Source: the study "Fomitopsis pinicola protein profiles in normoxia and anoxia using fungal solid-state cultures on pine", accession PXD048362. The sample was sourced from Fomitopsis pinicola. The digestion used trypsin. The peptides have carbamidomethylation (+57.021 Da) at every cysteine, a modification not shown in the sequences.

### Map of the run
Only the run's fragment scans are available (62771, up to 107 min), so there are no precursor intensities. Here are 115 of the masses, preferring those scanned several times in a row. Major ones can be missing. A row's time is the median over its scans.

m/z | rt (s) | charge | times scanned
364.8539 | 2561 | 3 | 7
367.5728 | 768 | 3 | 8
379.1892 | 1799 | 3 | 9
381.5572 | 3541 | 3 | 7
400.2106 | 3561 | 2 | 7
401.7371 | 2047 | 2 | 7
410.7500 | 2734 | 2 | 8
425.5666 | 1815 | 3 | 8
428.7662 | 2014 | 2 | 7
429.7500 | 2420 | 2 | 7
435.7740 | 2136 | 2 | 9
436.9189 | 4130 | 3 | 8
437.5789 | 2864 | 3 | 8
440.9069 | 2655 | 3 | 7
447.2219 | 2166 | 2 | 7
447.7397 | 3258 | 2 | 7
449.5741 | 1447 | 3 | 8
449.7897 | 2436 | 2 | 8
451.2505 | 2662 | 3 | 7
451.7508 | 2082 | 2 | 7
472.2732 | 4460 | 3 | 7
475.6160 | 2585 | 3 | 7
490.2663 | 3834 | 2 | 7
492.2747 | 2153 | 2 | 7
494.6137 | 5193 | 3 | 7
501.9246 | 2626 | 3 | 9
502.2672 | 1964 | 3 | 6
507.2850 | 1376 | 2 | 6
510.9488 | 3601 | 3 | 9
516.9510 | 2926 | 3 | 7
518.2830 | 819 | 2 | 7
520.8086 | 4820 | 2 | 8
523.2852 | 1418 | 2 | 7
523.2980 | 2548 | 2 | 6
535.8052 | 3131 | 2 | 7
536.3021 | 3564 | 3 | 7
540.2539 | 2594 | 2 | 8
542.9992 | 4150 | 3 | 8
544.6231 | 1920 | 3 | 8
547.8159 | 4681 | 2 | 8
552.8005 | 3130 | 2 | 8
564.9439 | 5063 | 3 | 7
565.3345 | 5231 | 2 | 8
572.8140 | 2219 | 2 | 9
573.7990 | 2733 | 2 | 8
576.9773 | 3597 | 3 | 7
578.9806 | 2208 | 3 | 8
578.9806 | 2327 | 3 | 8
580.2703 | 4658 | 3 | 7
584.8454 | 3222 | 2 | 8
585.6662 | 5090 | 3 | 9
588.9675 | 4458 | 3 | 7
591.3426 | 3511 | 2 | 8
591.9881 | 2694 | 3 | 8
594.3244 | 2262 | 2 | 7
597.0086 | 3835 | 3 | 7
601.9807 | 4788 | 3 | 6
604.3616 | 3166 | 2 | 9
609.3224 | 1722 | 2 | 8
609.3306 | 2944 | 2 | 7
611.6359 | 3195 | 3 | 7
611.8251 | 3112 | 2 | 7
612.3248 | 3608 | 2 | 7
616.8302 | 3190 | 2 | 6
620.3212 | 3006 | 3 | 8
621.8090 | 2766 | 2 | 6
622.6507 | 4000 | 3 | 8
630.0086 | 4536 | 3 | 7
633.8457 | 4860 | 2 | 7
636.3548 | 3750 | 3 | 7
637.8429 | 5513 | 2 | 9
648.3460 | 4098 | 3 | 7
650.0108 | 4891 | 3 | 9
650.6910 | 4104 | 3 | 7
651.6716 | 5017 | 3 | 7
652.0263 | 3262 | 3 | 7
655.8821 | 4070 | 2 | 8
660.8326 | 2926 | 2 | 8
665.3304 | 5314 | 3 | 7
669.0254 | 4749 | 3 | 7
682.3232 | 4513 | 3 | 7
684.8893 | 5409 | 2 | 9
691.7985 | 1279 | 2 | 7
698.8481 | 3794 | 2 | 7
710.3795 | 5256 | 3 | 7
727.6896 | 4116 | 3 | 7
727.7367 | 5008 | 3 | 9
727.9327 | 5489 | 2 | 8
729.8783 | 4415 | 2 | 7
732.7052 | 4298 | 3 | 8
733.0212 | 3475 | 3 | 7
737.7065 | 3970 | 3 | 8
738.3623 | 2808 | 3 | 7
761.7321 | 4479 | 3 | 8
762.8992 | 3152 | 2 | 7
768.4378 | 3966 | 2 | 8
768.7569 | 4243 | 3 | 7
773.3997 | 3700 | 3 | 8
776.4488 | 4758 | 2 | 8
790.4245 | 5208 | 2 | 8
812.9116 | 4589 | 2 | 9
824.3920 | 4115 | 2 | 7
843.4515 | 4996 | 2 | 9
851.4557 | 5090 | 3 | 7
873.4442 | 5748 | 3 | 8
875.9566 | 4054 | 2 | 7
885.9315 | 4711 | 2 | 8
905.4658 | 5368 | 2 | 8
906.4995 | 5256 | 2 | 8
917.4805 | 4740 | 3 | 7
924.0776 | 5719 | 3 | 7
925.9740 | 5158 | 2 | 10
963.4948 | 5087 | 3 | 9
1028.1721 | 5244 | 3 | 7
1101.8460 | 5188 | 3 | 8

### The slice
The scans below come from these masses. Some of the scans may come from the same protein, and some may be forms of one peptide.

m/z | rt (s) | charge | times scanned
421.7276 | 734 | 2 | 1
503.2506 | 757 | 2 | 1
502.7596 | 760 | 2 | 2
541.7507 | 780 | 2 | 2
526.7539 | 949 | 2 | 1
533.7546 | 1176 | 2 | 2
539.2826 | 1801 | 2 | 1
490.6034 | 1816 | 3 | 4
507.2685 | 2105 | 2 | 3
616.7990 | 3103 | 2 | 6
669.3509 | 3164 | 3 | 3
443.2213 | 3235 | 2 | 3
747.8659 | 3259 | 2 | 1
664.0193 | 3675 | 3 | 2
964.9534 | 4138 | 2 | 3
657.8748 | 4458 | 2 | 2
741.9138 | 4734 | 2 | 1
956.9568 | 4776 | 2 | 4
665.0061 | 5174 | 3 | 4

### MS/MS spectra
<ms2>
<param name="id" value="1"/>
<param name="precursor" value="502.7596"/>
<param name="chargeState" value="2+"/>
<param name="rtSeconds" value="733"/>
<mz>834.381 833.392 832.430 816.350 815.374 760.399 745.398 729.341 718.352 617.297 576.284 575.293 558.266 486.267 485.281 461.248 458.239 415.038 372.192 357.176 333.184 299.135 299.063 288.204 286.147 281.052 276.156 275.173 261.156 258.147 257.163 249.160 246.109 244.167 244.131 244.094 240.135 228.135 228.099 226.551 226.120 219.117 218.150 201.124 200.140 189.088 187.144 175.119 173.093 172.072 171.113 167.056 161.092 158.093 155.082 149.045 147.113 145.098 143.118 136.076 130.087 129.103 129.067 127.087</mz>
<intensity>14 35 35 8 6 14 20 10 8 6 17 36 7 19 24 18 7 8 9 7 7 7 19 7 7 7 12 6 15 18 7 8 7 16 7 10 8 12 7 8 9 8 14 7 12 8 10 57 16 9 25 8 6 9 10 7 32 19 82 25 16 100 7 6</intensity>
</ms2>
Peak annotations: a2 at 145.098 | b2-18 at 155.082 | y1-17 at 158.093 | b2 at 173.093 | y1 at 175.119 | TSG-18 internal at 228.099 | SGI-18 internal at 240.135 | TSG internal at 246.109 | SGI internal at 258.147 | b4-18 at 299.135 | SGIN internal at 372.192 | y10-18(2+) at 458.239 | y5 at 461.248 | y6-17 at 558.266 | y6 at 575.293 | y8 at 745.398 | y9 at 832.430
Top hit: ATSGINGAGTR
Confidence in the match: 0.99
From: fumarate reductase (NADH) (FOMPIDRAFT_1025451, S8FCR1, Fomitopsis schrenkii)

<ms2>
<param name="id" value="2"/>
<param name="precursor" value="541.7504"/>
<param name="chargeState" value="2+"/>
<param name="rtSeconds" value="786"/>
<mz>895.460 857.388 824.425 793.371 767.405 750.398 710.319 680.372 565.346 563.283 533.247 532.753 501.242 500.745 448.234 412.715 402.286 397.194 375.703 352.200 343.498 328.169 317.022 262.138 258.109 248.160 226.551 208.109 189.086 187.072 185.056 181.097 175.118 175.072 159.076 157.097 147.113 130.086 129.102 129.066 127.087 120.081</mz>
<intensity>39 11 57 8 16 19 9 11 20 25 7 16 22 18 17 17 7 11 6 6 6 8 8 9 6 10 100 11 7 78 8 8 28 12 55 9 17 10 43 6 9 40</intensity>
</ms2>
Peak annotations: imm F at 120.081 | y1-18 at 129.102 | y1-17 at 130.086 | y1 at 147.113 | b2-18 at 208.109 | y2 at 248.160 | precursor-18(2+) at 532.753 | y6 at 563.283 | y7 at 710.319 | y8 at 857.388
Top hit: QPFM[Oxidation]GGNSTK
Confidence in the match: 0.99
From: fumarate reductase (NADH) (FOMPIDRAFT_1025451, S8FCR1, Fomitopsis schrenkii)

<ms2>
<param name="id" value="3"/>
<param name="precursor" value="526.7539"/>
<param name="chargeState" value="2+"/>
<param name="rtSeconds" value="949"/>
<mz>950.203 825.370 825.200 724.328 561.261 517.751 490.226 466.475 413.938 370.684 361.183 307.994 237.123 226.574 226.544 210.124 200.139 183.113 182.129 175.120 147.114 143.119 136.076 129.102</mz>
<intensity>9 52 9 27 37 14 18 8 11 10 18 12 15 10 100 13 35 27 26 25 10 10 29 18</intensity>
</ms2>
Peak annotations: imm Y at 136.076 | y1 at 175.120 | a2 at 200.139 | b2-18 at 210.124 | y3 at 361.183 | y4 at 490.226 | precursor-18(2+) at 517.751 | y5 at 561.261 | y6 at 724.328 | y7 at 825.370
Top hit: QVTYAEGER
Confidence in the match: 0.99
From: Ras-domain-containing protein (FOMPIDRAFT_1025420, S8DUR2, Fomitopsis schrenkii)

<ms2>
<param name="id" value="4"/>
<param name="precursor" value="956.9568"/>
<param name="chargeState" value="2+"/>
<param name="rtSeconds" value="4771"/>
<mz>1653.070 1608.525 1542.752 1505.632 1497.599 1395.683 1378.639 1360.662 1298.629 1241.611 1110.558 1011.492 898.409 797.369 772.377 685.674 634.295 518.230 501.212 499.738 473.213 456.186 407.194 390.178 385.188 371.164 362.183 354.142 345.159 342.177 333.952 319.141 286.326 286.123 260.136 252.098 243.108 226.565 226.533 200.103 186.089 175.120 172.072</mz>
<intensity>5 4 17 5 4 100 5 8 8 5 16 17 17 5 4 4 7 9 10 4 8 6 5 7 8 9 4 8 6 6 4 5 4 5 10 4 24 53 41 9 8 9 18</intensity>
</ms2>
Peak annotations: b2 at 172.072 | y1 at 175.120 | NA internal at 186.089 | AQ internal at 200.103 | b3 at 243.108 | PGM internal at 286.123 | b4-17 at 354.142 | b4 at 371.164 | PGMV internal at 385.188 | b5-17 at 501.212 | b5 at 518.230 | y5 at 634.295 | y6 at 797.369 | y7 at 898.409 | y8 at 1011.492 | y9 at 1110.558 | y10 at 1241.611 | y11 at 1298.629 | y12-17 at 1378.639 | y12 at 1395.683 | y13 at 1542.752
Top hit: GNAQFPGMVITYAQMER
Confidence in the match: 0.99
From: fumarate reductase (NADH) (FOMPIDRAFT_1025451, S8FCR1, Fomitopsis schrenkii)

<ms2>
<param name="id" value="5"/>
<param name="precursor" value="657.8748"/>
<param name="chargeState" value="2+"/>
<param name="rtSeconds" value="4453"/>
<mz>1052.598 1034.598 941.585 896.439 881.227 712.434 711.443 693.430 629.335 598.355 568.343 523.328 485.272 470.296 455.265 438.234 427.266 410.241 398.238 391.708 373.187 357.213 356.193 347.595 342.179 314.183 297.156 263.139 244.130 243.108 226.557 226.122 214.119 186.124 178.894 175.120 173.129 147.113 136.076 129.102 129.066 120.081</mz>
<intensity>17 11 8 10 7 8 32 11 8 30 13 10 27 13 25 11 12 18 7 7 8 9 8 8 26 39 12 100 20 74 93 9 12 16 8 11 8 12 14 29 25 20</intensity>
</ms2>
Peak annotations: imm F at 120.081 | b2 at 129.066 | b3 at 243.108 | y2 at 263.139 | a4 at 314.183 | b4 at 342.179 | LDK internal at 357.213 | y3-18 at 373.187 | ANVL internal at 398.238 | a5 at 427.266 | b5-17 at 438.234 | b5 at 455.265 | LLDK internal at 470.296 | LDKQ internal at 485.272 | b6 at 568.343 | b10-18 at 1034.598 | b10 at 1052.598
Top hit: GANVLLLDKQPF
Confidence in the match: 0.99
From: fumarate reductase (NADH) (FOMPIDRAFT_1025451, S8FCR1, Fomitopsis schrenkii)

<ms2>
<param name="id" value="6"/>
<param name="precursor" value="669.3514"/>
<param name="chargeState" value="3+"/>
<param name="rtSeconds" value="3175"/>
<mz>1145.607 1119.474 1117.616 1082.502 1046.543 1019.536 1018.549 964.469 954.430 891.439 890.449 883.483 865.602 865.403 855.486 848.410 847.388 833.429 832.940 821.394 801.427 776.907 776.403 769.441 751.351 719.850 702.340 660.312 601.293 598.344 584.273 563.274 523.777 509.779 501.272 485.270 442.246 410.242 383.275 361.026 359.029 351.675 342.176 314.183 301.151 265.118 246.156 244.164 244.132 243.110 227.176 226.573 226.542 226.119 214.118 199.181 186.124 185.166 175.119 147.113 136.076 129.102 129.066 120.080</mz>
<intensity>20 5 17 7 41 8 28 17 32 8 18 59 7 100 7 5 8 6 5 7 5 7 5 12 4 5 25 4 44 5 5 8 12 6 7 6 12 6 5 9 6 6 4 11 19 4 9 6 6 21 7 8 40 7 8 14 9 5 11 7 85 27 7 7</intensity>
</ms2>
Relative to scan 5, the neutral mass is about 691.30 Da heavier. Recurring here: scan 5's b2, b3 and b4. Shifted by that mass: scan 5's y2 to 954.430 (y9 here).
Peak annotations: imm F at 120.080 | b2 at 129.066 | y1-18 at 129.102 | y1 at 147.113 | b3 at 243.110 | a4 at 314.183 | b4 at 342.176 | y6 at 563.274 | y13(2+) at 719.850 | y14(2+) at 776.403 | y14(2+) M+1 at 776.907 | y15(2+) at 832.940 | y9 at 954.430 | y10 at 1082.502
Top hit: GANVLLLDKQPFM[Oxidation]GGNSTK
Confidence in the match: 0.90
From: fumarate reductase (NADH) (FOMPIDRAFT_1025451, S8FCR1, Fomitopsis schrenkii)

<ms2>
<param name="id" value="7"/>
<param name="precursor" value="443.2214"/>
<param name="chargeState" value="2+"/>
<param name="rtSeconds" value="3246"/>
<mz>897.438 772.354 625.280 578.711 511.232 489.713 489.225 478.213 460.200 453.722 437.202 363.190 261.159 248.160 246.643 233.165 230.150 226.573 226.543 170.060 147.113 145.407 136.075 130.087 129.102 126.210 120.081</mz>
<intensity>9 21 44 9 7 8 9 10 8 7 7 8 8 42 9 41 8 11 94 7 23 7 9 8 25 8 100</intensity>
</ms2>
Peak annotations: imm F at 120.081 | y1-18 at 129.102 | y1-17 at 130.087 | y1 at 147.113 | y2-18 at 230.150 | a2 at 233.165 | y2 at 248.160 | b2 at 261.159 | y3 at 363.190 | y4-18 at 460.200 | y4 at 478.213 | y5 at 625.280 | y6 at 772.354
Top hit: LFFDDTK
Confidence in the match: 0.99
From: fumarate reductase (NADH) (FOMPIDRAFT_1025451, S8FCR1, Fomitopsis schrenkii)

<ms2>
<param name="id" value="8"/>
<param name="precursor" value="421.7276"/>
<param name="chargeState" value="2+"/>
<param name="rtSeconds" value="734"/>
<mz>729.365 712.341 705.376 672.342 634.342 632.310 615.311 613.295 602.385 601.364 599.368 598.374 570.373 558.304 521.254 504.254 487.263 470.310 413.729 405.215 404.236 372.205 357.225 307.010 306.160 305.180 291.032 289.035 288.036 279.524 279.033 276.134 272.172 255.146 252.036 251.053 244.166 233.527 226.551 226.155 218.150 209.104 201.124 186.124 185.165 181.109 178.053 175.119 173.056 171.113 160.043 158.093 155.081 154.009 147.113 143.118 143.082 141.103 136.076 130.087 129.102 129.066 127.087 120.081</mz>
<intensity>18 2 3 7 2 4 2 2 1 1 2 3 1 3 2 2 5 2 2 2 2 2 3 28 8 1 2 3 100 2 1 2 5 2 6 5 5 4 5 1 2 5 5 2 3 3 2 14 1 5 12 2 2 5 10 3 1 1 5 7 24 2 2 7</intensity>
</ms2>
Peak annotations: a2 at 143.118 | y1-17 at 158.093 | b2 at 171.113 | y1 at 175.119 | y2-17 at 255.146 | y2 at 272.172 | y4 at 487.263 | y6 at 672.342 | y7-17 at 712.341 | y7 at 729.365
Top hit: LGGQSQPR
Confidence in the match: 0.99
From: fumarate reductase (NADH) (FOMPIDRAFT_1025451, S8FCR1, Fomitopsis schrenkii)

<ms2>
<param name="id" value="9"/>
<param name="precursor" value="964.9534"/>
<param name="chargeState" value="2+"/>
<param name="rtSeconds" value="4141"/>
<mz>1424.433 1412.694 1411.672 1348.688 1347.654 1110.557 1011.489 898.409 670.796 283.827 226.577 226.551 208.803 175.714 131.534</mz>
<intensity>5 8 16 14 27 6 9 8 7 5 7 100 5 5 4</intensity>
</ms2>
Against scan 4, the neutral mass is about 15.99 Da heavier. Recurring here: scan 4's y7, y8 and y9. Moved by the same mass: scan 4's y12 to 1411.672.
Peak annotations: y7 at 898.409 | y8 at 1011.489 | y9 at 1110.557 | y12 at 1411.672
Top hit: GNAQFPGM[Oxidation]VITYAQMER
Confidence in the match: 0.90
From: fumarate reductase (NADH) (FOMPIDRAFT_1025451, S8FCR1, Fomitopsis schrenkii)

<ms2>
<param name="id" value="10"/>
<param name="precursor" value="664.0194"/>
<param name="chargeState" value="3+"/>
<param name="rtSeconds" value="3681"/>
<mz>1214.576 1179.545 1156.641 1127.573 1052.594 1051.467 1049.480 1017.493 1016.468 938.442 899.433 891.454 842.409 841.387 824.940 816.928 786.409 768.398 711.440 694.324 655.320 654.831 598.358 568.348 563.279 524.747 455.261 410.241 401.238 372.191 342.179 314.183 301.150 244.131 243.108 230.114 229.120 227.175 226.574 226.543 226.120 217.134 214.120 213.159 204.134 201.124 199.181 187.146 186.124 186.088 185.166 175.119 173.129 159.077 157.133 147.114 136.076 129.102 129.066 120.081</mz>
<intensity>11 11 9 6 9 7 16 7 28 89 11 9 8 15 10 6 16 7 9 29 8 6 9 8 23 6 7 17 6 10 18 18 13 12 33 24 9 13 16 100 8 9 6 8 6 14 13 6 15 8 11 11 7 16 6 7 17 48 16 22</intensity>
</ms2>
Compared with scan 6, the neutral mass is about 16.00 Da lighter. Shared peaks include that scan's b2, b3, b4, y1 and y6. Shifted by that mass, divided by the ion's charge: scan 6's y9 to 938.442, y14(2+) to 768.398, y15(2+) to 824.940.
Peak annotations: imm F at 120.081 | b2 at 129.066 | y1-18 at 129.102 | y1 at 147.114 | b3 at 243.108 | a4 at 314.183 | b4 at 342.179 | DKQ internal at 372.191 | b5 at 455.261 | y10-18(2+) at 524.747 | y6 at 563.279 | b6 at 568.348 | y12(2+) at 655.320 | y7 at 694.324 | y14(2+) at 768.398 | y15(2+) at 824.940 | y8 at 841.387 | y9 at 938.442 | y10-17 at 1049.480 | b10 at 1052.594
Top hit: GANVLLLDKQPFMGGNSTK
Confidence in the match: 0.99
From: fumarate reductase (NADH) (FOMPIDRAFT_1025451, S8FCR1, Fomitopsis schrenkii)

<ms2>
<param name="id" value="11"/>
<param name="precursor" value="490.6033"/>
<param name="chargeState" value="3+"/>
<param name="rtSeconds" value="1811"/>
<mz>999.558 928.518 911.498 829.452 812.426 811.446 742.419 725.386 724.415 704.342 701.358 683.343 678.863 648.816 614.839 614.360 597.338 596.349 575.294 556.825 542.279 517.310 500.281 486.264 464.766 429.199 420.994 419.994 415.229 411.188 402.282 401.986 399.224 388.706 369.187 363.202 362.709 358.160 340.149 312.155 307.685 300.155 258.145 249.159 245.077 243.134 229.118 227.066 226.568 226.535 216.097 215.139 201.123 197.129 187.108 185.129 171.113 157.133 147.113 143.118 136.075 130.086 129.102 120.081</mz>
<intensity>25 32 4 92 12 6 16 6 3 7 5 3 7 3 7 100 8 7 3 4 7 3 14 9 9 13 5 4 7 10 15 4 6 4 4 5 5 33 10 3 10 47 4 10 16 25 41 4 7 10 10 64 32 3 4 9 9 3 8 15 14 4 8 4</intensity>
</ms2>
Peak annotations: y1-18 at 129.102 | y1-17 at 130.086 | AV-28 internal at 143.118 | y1 at 147.113 | LA-28 internal at 157.133 | AV internal at 171.113 | LA internal at 185.129 | VS internal at 187.108 | DL-28 internal at 201.123 | a2 at 215.139 | SQ internal at 216.097 | ED-18 internal at 227.066 | DL internal at 229.118 | b2 at 243.134 | ED internal at 245.077 | AVS internal at 258.145 | DLA internal at 300.155 | y5(2+) at 307.685 | b3-18 at 340.149 | b3 at 358.160 | y6-18(2+) at 362.709 | y6-17(2+) at 363.202 | PDR internal at 369.187 | DLAV internal at 399.224 | y3 at 402.282 | y7(2+) at 415.229 | EDLA internal at 429.199 | y8(2+) at 464.766 | y9(2+) at 500.281 | y4 at 517.310 | b5 at 542.279 | y10(2+) at 556.825 | y5-18 at 596.349 | y5-17 at 597.338 | y5 at 614.360 | y12(2+) at 678.863 | y6-18 at 724.415 | y6-17 at 725.386 | y6 at 742.419 | y7-18 at 811.446 | y7-17 at 812.426 | y7 at 829.452 | y8-17 at 911.498 | y8 at 928.518 | y9 at 999.558
Top hit: LEDLAVSQPDRVK
Confidence in the match: 0.99
From: fumarate reductase (NADH) (FOMPIDRAFT_1025451, S8FCR1, Fomitopsis schrenkii)

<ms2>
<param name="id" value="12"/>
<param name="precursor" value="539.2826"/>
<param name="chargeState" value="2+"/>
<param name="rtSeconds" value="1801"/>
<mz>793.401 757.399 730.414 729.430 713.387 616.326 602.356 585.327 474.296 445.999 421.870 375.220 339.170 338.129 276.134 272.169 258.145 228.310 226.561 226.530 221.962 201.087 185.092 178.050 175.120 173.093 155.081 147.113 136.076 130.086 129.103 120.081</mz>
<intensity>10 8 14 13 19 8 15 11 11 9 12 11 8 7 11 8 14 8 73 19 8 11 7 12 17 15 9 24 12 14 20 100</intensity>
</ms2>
Peak annotations: imm F at 120.081 | y1-18 at 129.103 | y1-17 at 130.086 | y1 at 147.113 | a2 at 173.093 | b2 at 201.087 | y2-18 at 258.145 | FQ internal at 276.134 | y3 at 375.220 | y4 at 474.296 | y5-17 at 585.327 | y5 at 602.356 | y6-17 at 713.387 | y6 at 730.414
Top hit: EAFQQVVEK
Confidence in the match: 0.99
From: Ras-domain-containing protein (FOMPIDRAFT_1025420, S8DUR2, Fomitopsis schrenkii)

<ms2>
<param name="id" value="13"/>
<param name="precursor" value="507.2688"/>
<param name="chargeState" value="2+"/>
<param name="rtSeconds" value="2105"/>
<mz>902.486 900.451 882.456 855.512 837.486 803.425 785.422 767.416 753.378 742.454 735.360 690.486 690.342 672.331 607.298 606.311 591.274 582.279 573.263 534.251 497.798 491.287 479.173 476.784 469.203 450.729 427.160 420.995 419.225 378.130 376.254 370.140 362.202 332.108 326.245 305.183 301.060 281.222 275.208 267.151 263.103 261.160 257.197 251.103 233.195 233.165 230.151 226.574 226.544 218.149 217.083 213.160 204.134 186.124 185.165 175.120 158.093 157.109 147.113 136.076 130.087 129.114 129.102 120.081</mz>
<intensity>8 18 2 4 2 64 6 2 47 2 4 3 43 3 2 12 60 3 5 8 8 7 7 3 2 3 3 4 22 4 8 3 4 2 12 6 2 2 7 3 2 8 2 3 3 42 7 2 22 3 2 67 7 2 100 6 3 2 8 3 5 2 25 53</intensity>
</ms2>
Compared with scan 7, this peptide measures about 128.09 Da heavier. Recurring here: scan 7's b2 and y1. Shifted by that mass: that scan's y2 to 376.254 (y3 here), y3 to 491.287 (y4 here), y4 to 606.311 (y5 here), y5 to 753.378 (y6 here), y6 to 900.451 (y7 here).
Peak annotations: imm F at 120.081 | y1-18 at 129.102 | y1-17 at 130.087 | y1 at 147.113 | a2 at 233.165 | y2-18 at 257.197 | b2 at 261.160 | y2 at 275.208 | DDT internal at 332.108 | y3 at 376.254 | FDD internal at 378.130 | y7(2+) at 450.729 | y4 at 491.287 | y5 at 606.311 | y6 at 753.378 | y7 at 900.451
Top hit: LFFDDTKK
Confidence in the match: 0.99
From: fumarate reductase (NADH) (FOMPIDRAFT_1025451, S8FCR1, Fomitopsis schrenkii)

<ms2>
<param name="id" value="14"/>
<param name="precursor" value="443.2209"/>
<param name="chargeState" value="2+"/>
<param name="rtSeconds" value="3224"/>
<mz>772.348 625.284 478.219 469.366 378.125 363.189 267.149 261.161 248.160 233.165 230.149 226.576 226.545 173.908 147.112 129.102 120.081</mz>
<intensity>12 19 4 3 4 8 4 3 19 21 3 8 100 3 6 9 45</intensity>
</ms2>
Same precursor as scan 7 and at about the same time. Shared peaks include scan 7's b2, y1, y2, y3, y4, y5 and y6.
Peak annotations: imm F at 120.081 | y1-18 at 129.102 | y1 at 147.112 | y2-18 at 230.149 | a2 at 233.165 | y2 at 248.160 | b2 at 261.161 | y3 at 363.189 | y4 at 478.219 | y5 at 625.284 | y6 at 772.348
Top hit: LFFDDTK
Confidence in the match: 0.99
From: fumarate reductase (NADH) (FOMPIDRAFT_1025451, S8FCR1, Fomitopsis schrenkii)

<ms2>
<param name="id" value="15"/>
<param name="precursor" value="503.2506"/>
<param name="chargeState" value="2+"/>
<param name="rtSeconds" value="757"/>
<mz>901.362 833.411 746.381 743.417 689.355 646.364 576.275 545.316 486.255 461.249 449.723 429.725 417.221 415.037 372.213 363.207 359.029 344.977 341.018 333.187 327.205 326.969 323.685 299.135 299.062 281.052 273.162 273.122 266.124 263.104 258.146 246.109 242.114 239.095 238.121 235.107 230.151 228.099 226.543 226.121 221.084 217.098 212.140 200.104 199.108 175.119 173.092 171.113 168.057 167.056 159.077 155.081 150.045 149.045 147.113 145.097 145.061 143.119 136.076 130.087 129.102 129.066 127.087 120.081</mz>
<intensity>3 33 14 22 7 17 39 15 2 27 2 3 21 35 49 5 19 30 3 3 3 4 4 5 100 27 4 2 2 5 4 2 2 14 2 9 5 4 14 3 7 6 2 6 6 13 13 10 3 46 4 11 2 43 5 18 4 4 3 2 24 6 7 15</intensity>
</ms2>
Compared with scan 1, the neutral mass is about 0.98 Da heavier. The peaks in common include scan 1's b2, y1 and y5. Moved by the same mass: that scan's y6 to 576.275, y8 to 746.381, y9 to 833.411.
Peak annotations: a2 at 145.097 | b2-18 at 155.081 | b2 at 173.092 | y1 at 175.119 | TSG-18 internal at 228.099 | b3-18 at 242.114 | TSG internal at 246.109 | SGI internal at 258.146 | b4-18 at 299.135 | y3 at 333.187 | y5 at 461.249 | y6 at 576.275 | y7 at 689.355 | y8 at 746.381 | y9 at 833.411
Top hit: ATSGIN[Deamidated]GAGTR
Confidence in the match: 0.99
From: fumarate reductase (NADH) (FOMPIDRAFT_1025451, S8FCR1, Fomitopsis schrenkii)

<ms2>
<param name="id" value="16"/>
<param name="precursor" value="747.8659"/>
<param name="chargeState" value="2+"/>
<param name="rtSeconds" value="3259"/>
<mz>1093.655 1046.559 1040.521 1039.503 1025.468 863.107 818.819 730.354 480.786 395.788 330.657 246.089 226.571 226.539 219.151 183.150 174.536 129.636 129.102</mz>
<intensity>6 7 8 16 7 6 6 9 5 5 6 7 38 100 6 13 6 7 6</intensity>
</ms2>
Peak annotations: y1-18 at 129.102 | b2 at 246.089 | y11 at 1039.503
Top hit: MNPISGIASEGYAGK
Confidence in the match: 0.60
From: Cytochrome c oxidase subunit IV (FOMPIDRAFT_1168649, S8FA08, Fomitopsis schrenkii), if the peptide is right

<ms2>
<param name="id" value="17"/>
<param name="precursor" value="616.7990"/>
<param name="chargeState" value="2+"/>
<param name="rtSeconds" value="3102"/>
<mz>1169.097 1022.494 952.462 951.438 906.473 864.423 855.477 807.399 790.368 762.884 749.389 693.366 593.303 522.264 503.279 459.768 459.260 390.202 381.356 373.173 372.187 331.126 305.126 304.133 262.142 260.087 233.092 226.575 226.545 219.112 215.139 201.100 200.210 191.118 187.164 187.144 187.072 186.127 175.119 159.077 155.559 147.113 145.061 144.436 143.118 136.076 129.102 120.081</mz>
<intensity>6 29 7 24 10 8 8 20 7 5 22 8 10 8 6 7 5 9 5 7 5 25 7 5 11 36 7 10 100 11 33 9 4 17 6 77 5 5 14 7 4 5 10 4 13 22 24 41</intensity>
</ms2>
Peak annotations: y1-18 at 129.102 | b2 at 145.061 | y1 at 147.113 | b3 at 260.087 | y2 at 262.142 | b4 at 331.126 | y3-18 at 372.187 | y3-17 at 373.173 | y3 at 390.202 | y4 at 503.279
Top hit: SGDAVNWLQDK
Confidence in the match: 0.99
From: fumarate reductase (NADH) (FOMPIDRAFT_1025451, S8FCR1, Fomitopsis schrenkii)

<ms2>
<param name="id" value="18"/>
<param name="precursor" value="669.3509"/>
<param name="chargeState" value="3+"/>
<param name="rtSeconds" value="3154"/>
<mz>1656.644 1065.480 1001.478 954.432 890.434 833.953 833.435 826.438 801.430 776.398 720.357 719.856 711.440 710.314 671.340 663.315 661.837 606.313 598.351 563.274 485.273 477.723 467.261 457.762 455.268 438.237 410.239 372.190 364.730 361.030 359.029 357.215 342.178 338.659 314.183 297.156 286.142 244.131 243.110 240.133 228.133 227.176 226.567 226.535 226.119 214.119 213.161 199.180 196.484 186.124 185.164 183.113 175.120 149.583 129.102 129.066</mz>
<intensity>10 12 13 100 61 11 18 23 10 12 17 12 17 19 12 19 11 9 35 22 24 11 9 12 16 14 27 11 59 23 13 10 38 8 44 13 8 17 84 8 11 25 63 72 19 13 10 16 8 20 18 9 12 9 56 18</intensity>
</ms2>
Same precursor as scan 6 and at about the same time. Shared peaks include scan 6's b2, b3, b4, y6, y9, y13(2+) and y14(2+).
Peak annotations: b2 at 129.066 | y1-18 at 129.102 | b3 at 243.110 | a4 at 314.183 | b4 at 342.178 | LDK internal at 357.215 | DKQ internal at 372.190 | b5-17 at 438.237 | b5 at 455.268 | y9(2+) at 477.723 | LDKQ internal at 485.273 | y6 at 563.274 | y12(2+) at 663.315 | y7 at 710.314 | y13(2+) at 719.856 | y13(2+) M+1 at 720.357 | y14(2+) at 776.398 | y9-64 at 890.434 | y9 at 954.432 | y10-17 at 1065.480
Top hit: GANVLLLDKQPFM[Oxidation]GGNSTK
Confidence in the match: 0.99
From: fumarate reductase (NADH) (FOMPIDRAFT_1025451, S8FCR1, Fomitopsis schrenkii)

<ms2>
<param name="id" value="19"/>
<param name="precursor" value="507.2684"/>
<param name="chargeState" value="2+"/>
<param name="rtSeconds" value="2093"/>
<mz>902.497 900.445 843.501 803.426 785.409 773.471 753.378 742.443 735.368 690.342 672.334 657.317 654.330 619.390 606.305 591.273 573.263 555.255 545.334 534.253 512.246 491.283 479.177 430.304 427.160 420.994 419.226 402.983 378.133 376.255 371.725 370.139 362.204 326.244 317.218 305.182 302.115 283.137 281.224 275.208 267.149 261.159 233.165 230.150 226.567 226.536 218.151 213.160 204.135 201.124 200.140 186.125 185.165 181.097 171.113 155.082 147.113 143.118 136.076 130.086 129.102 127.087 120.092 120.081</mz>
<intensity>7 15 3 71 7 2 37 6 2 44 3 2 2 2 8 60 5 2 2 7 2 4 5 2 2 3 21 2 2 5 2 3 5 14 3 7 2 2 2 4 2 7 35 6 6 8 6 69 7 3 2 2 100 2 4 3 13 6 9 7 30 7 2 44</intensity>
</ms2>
Same precursor as scan 13 and at about the same time. The peaks in common include that scan's b2, y1, y2, y3, y4, y5, y6 and y7.
Peak annotations: imm F at 120.081 | y1-18 at 129.102 | y1-17 at 130.086 | y1 at 147.113 | a2 at 233.165 | b2 at 261.159 | y2 at 275.208 | y3 at 376.255 | FDD internal at 378.133 | FDDT internal at 479.177 | y4 at 491.283 | y5 at 606.305 | y6-18 at 735.368 | y6 at 753.378 | y7 at 900.445
Top hit: LFFDDTKK
Confidence in the match: 0.99
From: fumarate reductase (NADH) (FOMPIDRAFT_1025451, S8FCR1, Fomitopsis schrenkii)

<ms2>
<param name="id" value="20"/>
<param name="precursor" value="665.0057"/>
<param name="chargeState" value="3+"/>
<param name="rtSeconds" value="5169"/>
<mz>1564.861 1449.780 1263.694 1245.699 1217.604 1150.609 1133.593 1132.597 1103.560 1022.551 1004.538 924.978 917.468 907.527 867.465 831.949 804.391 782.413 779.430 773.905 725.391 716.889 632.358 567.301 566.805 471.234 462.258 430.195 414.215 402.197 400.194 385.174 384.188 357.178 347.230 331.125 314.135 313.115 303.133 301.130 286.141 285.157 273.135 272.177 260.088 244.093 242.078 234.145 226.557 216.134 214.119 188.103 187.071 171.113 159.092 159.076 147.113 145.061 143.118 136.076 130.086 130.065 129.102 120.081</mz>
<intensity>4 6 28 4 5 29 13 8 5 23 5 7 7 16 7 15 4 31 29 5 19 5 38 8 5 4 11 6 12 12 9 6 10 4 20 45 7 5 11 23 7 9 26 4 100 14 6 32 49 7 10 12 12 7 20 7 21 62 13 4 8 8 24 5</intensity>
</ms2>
Against scan 17, the neutral mass is about 760.41 Da heavier. Recurring here: that scan's b2, b3, b4 and y1. Shifted by that mass: that scan's y2 to 1022.551 (y9 here), y3 to 1150.609 (y10 here), y4 to 1263.694 (y11 here).
Peak annotations: imm F at 120.081 | y1-18 at 129.102 | y1-17 at 130.086 | AV-28 internal at 143.118 | b2 at 145.061 | y1 at 147.113 | DA-28 internal at 159.076 | imm W at 159.092 | AV internal at 171.113 | DA internal at 187.071 | VN internal at 214.119 | y2-18 at 216.134 | y2 at 234.145 | b3-18 at 242.078 | QD internal at 244.093 | b3 at 260.088 | NW-28 internal at 273.135 | AVN internal at 285.157 | DAV internal at 286.141 | NW internal at 301.130 | a4 at 303.133 | b4-18 at 313.115 | b4 at 331.125 | y3 at 347.230 | LQD internal at 357.178 | a5 at 402.197 | NWL internal at 414.215 | b5 at 430.195 | y4 at 462.258 | AVNW internal at 471.234 | y10-18(2+) at 566.805 | y10-17(2+) at 567.301 | y6 at 632.358 | y12(2+) at 725.391 | y13-17(2+) at 773.905 | y7 at 779.430 | y13(2+) at 782.413 | y14(2+) at 831.949 | y15(2+) at 867.465 | y8 at 907.527 | y16(2+) at 924.978 | y9-18 at 1004.538 | y9 at 1022.551 | y10-18 at 1132.597 | y10-17 at 1133.593 | y10 at 1150.609 | y11 at 1263.694 | y12 at 1449.780
Top hit: SGDAVNWLQDKFGLDLSK
Confidence in the match: 0.99
From: fumarate reductase (NADH) (FOMPIDRAFT_1025451, S8FCR1, Fomitopsis schrenkii)

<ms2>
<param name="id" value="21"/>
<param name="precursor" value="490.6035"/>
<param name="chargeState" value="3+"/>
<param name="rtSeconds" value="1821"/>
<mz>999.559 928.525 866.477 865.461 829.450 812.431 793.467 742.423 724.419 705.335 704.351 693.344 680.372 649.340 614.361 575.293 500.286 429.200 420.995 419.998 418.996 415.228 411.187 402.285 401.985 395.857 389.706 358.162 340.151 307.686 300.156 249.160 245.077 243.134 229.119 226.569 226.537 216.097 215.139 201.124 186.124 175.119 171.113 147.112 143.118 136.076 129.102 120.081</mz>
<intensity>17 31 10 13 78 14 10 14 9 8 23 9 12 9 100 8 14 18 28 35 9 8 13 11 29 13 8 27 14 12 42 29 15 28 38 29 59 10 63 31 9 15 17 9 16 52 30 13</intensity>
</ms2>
The same precursor as scan 11 and at about the same time. Recurring here: that scan's y5, y5(2+), y6, y7, y7(2+), y8, y9 and y9(2+).
Peak annotations: y1-18 at 129.102 | AV-28 internal at 143.118 | y1 at 147.112 | AV internal at 171.113 | DL-28 internal at 201.124 | a2 at 215.139 | SQ internal at 216.097 | DL internal at 229.119 | b2 at 243.134 | ED internal at 245.077 | DLA internal at 300.156 | y5(2+) at 307.686 | b3-18 at 340.151 | b3 at 358.162 | y3 at 402.285 | y7(2+) at 415.228 | EDLA internal at 429.200 | y9(2+) at 500.286 | y5 at 614.361 | y6-18 at 724.419 | y6 at 742.423 | y7-17 at 812.431 | y7 at 829.450 | y8 at 928.525 | y9 at 999.559
Top hit: LEDLAVSQPDRVK
Confidence in the match: 0.99
From: fumarate reductase (NADH) (FOMPIDRAFT_1025451, S8FCR1, Fomitopsis schrenkii)

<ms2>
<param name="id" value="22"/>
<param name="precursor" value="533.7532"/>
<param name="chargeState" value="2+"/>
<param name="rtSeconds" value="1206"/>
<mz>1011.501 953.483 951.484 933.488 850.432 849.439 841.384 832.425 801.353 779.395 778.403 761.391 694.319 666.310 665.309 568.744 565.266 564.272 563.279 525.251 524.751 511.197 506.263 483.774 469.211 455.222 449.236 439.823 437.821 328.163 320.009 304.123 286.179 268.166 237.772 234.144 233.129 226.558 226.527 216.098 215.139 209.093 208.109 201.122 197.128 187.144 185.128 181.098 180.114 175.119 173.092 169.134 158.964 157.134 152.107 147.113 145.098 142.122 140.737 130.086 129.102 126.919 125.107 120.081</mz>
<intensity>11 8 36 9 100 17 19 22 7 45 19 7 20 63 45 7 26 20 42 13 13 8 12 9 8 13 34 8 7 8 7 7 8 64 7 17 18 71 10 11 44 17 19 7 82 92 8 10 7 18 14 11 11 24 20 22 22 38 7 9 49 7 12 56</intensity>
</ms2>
Compared with scan 2, this peptide measures about 15.99 Da lighter. Shared peaks include scan 2's y1 and y6. Moved by the same mass: that scan's y7 to 694.319, y8 to 841.384.
Peak annotations: imm F at 120.081 | y1-18 at 129.102 | y1-17 at 130.086 | y1 at 147.113 | b2-18 at 208.109 | b2-17 at 209.093 | y4 at 449.236 | y5 at 506.263 | precursor-18(2+) at 524.751 | precursor-18(2+) M+1 at 525.251 | y6 at 563.279 | y7 at 694.319 | y8 at 841.384
Top hit: QPFMGGNSTK
Confidence in the match: 0.99
From: fumarate reductase (NADH) (FOMPIDRAFT_1025451, S8FCR1, Fomitopsis schrenkii)

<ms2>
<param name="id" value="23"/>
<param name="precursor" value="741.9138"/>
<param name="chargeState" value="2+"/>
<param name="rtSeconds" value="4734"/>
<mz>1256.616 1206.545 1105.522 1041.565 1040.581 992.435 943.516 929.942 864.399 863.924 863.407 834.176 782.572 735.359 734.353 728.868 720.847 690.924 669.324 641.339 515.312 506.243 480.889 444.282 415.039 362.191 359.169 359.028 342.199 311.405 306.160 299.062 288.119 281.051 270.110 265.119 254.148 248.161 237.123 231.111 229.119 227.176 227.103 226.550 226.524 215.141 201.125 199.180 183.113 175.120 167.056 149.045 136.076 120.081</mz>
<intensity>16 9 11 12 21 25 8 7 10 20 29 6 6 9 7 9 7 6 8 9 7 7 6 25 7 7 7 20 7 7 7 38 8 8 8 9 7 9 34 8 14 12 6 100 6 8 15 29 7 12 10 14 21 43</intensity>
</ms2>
Peak annotations: a2 at 199.180 | b2 at 227.176 | y2 at 248.161 | b3 at 342.199 | y4 at 444.282 | y5 at 515.312 | y8 at 943.516 | y9 at 1040.581
Top hit: ILDTPELWAPVTK
Confidence in the match: 0.99
From: Ras-domain-containing protein (FOMPIDRAFT_1025420, S8DUR2, Fomitopsis schrenkii)

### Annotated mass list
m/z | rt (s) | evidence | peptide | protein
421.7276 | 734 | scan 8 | LGGQSQPR | fumarate reductase (NADH) (S8FCR1)
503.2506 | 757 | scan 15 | ATSGIN[Deamidated]GAGTR | fumarate reductase (NADH) (S8FCR1)
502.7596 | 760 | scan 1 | ATSGINGAGTR | fumarate reductase (NADH) (S8FCR1)
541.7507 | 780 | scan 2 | QPFM[Oxidation]GGNSTK | fumarate reductase (NADH) (S8FCR1)
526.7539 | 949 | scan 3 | QVTYAEGER | Ras-domain-containing protein (S8DUR2)
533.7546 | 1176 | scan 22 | QPFMGGNSTK | fumarate reductase (NADH) (S8FCR1)
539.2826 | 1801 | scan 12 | EAFQQVVEK | Ras-domain-containing protein (S8DUR2)
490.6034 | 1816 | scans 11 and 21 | LEDLAVSQPDRVK | fumarate reductase (NADH) (S8FCR1)
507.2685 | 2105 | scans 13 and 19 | LFFDDTKK | fumarate reductase (NADH) (S8FCR1)
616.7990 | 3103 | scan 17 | SGDAVNWLQDK | fumarate reductase (NADH) (S8FCR1)
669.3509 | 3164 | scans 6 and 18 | GANVLLLDKQPFM[Oxidation]GGNSTK | fumarate reductase (NADH) (S8FCR1)
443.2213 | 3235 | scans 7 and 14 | LFFDDTK | fumarate reductase (NADH) (S8FCR1)
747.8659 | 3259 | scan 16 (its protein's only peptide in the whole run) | MNPISGIASEGYAGK (uncertain) | Cytochrome c oxidase subunit IV (S8FA08), if the peptide is right (rests on one peptide)
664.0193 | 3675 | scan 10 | GANVLLLDKQPFMGGNSTK | fumarate reductase (NADH) (S8FCR1)
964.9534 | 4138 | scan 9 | GNAQFPGM[Oxidation]VITYAQMER | fumarate reductase (NADH) (S8FCR1)
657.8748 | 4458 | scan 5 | GANVLLLDKQPF | fumarate reductase (NADH) (S8FCR1)
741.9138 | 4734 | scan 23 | ILDTPELWAPVTK | Ras-domain-containing protein (S8DUR2)
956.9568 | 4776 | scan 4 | GNAQFPGMVITYAQMER | fumarate reductase (NADH) (S8FCR1)
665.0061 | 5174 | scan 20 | SGDAVNWLQDKFGLDLSK | fumarate reductase (NADH) (S8FCR1)

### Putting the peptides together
- Scans 1, 2, 4, 5, 6, 7, 8, 9, 10, 11, 13, 14, 15, 17, 18, 19, 20, 21 and 22: 11 peptides of fumarate reductase (NADH) (FOMPIDRAFT_1025451, S8FCR1, Fomitopsis schrenkii). These scans cover residues 24-53, 66-73, 91-108, 112-119 and 123-152 of its 581 residues.
- Scans 3, 12 and 23: 3 peptides of Ras-domain-containing protein (FOMPIDRAFT_1025420, S8DUR2, Fomitopsis schrenkii). These scans cover residues 137-145 and 167-188 of its 223 residues.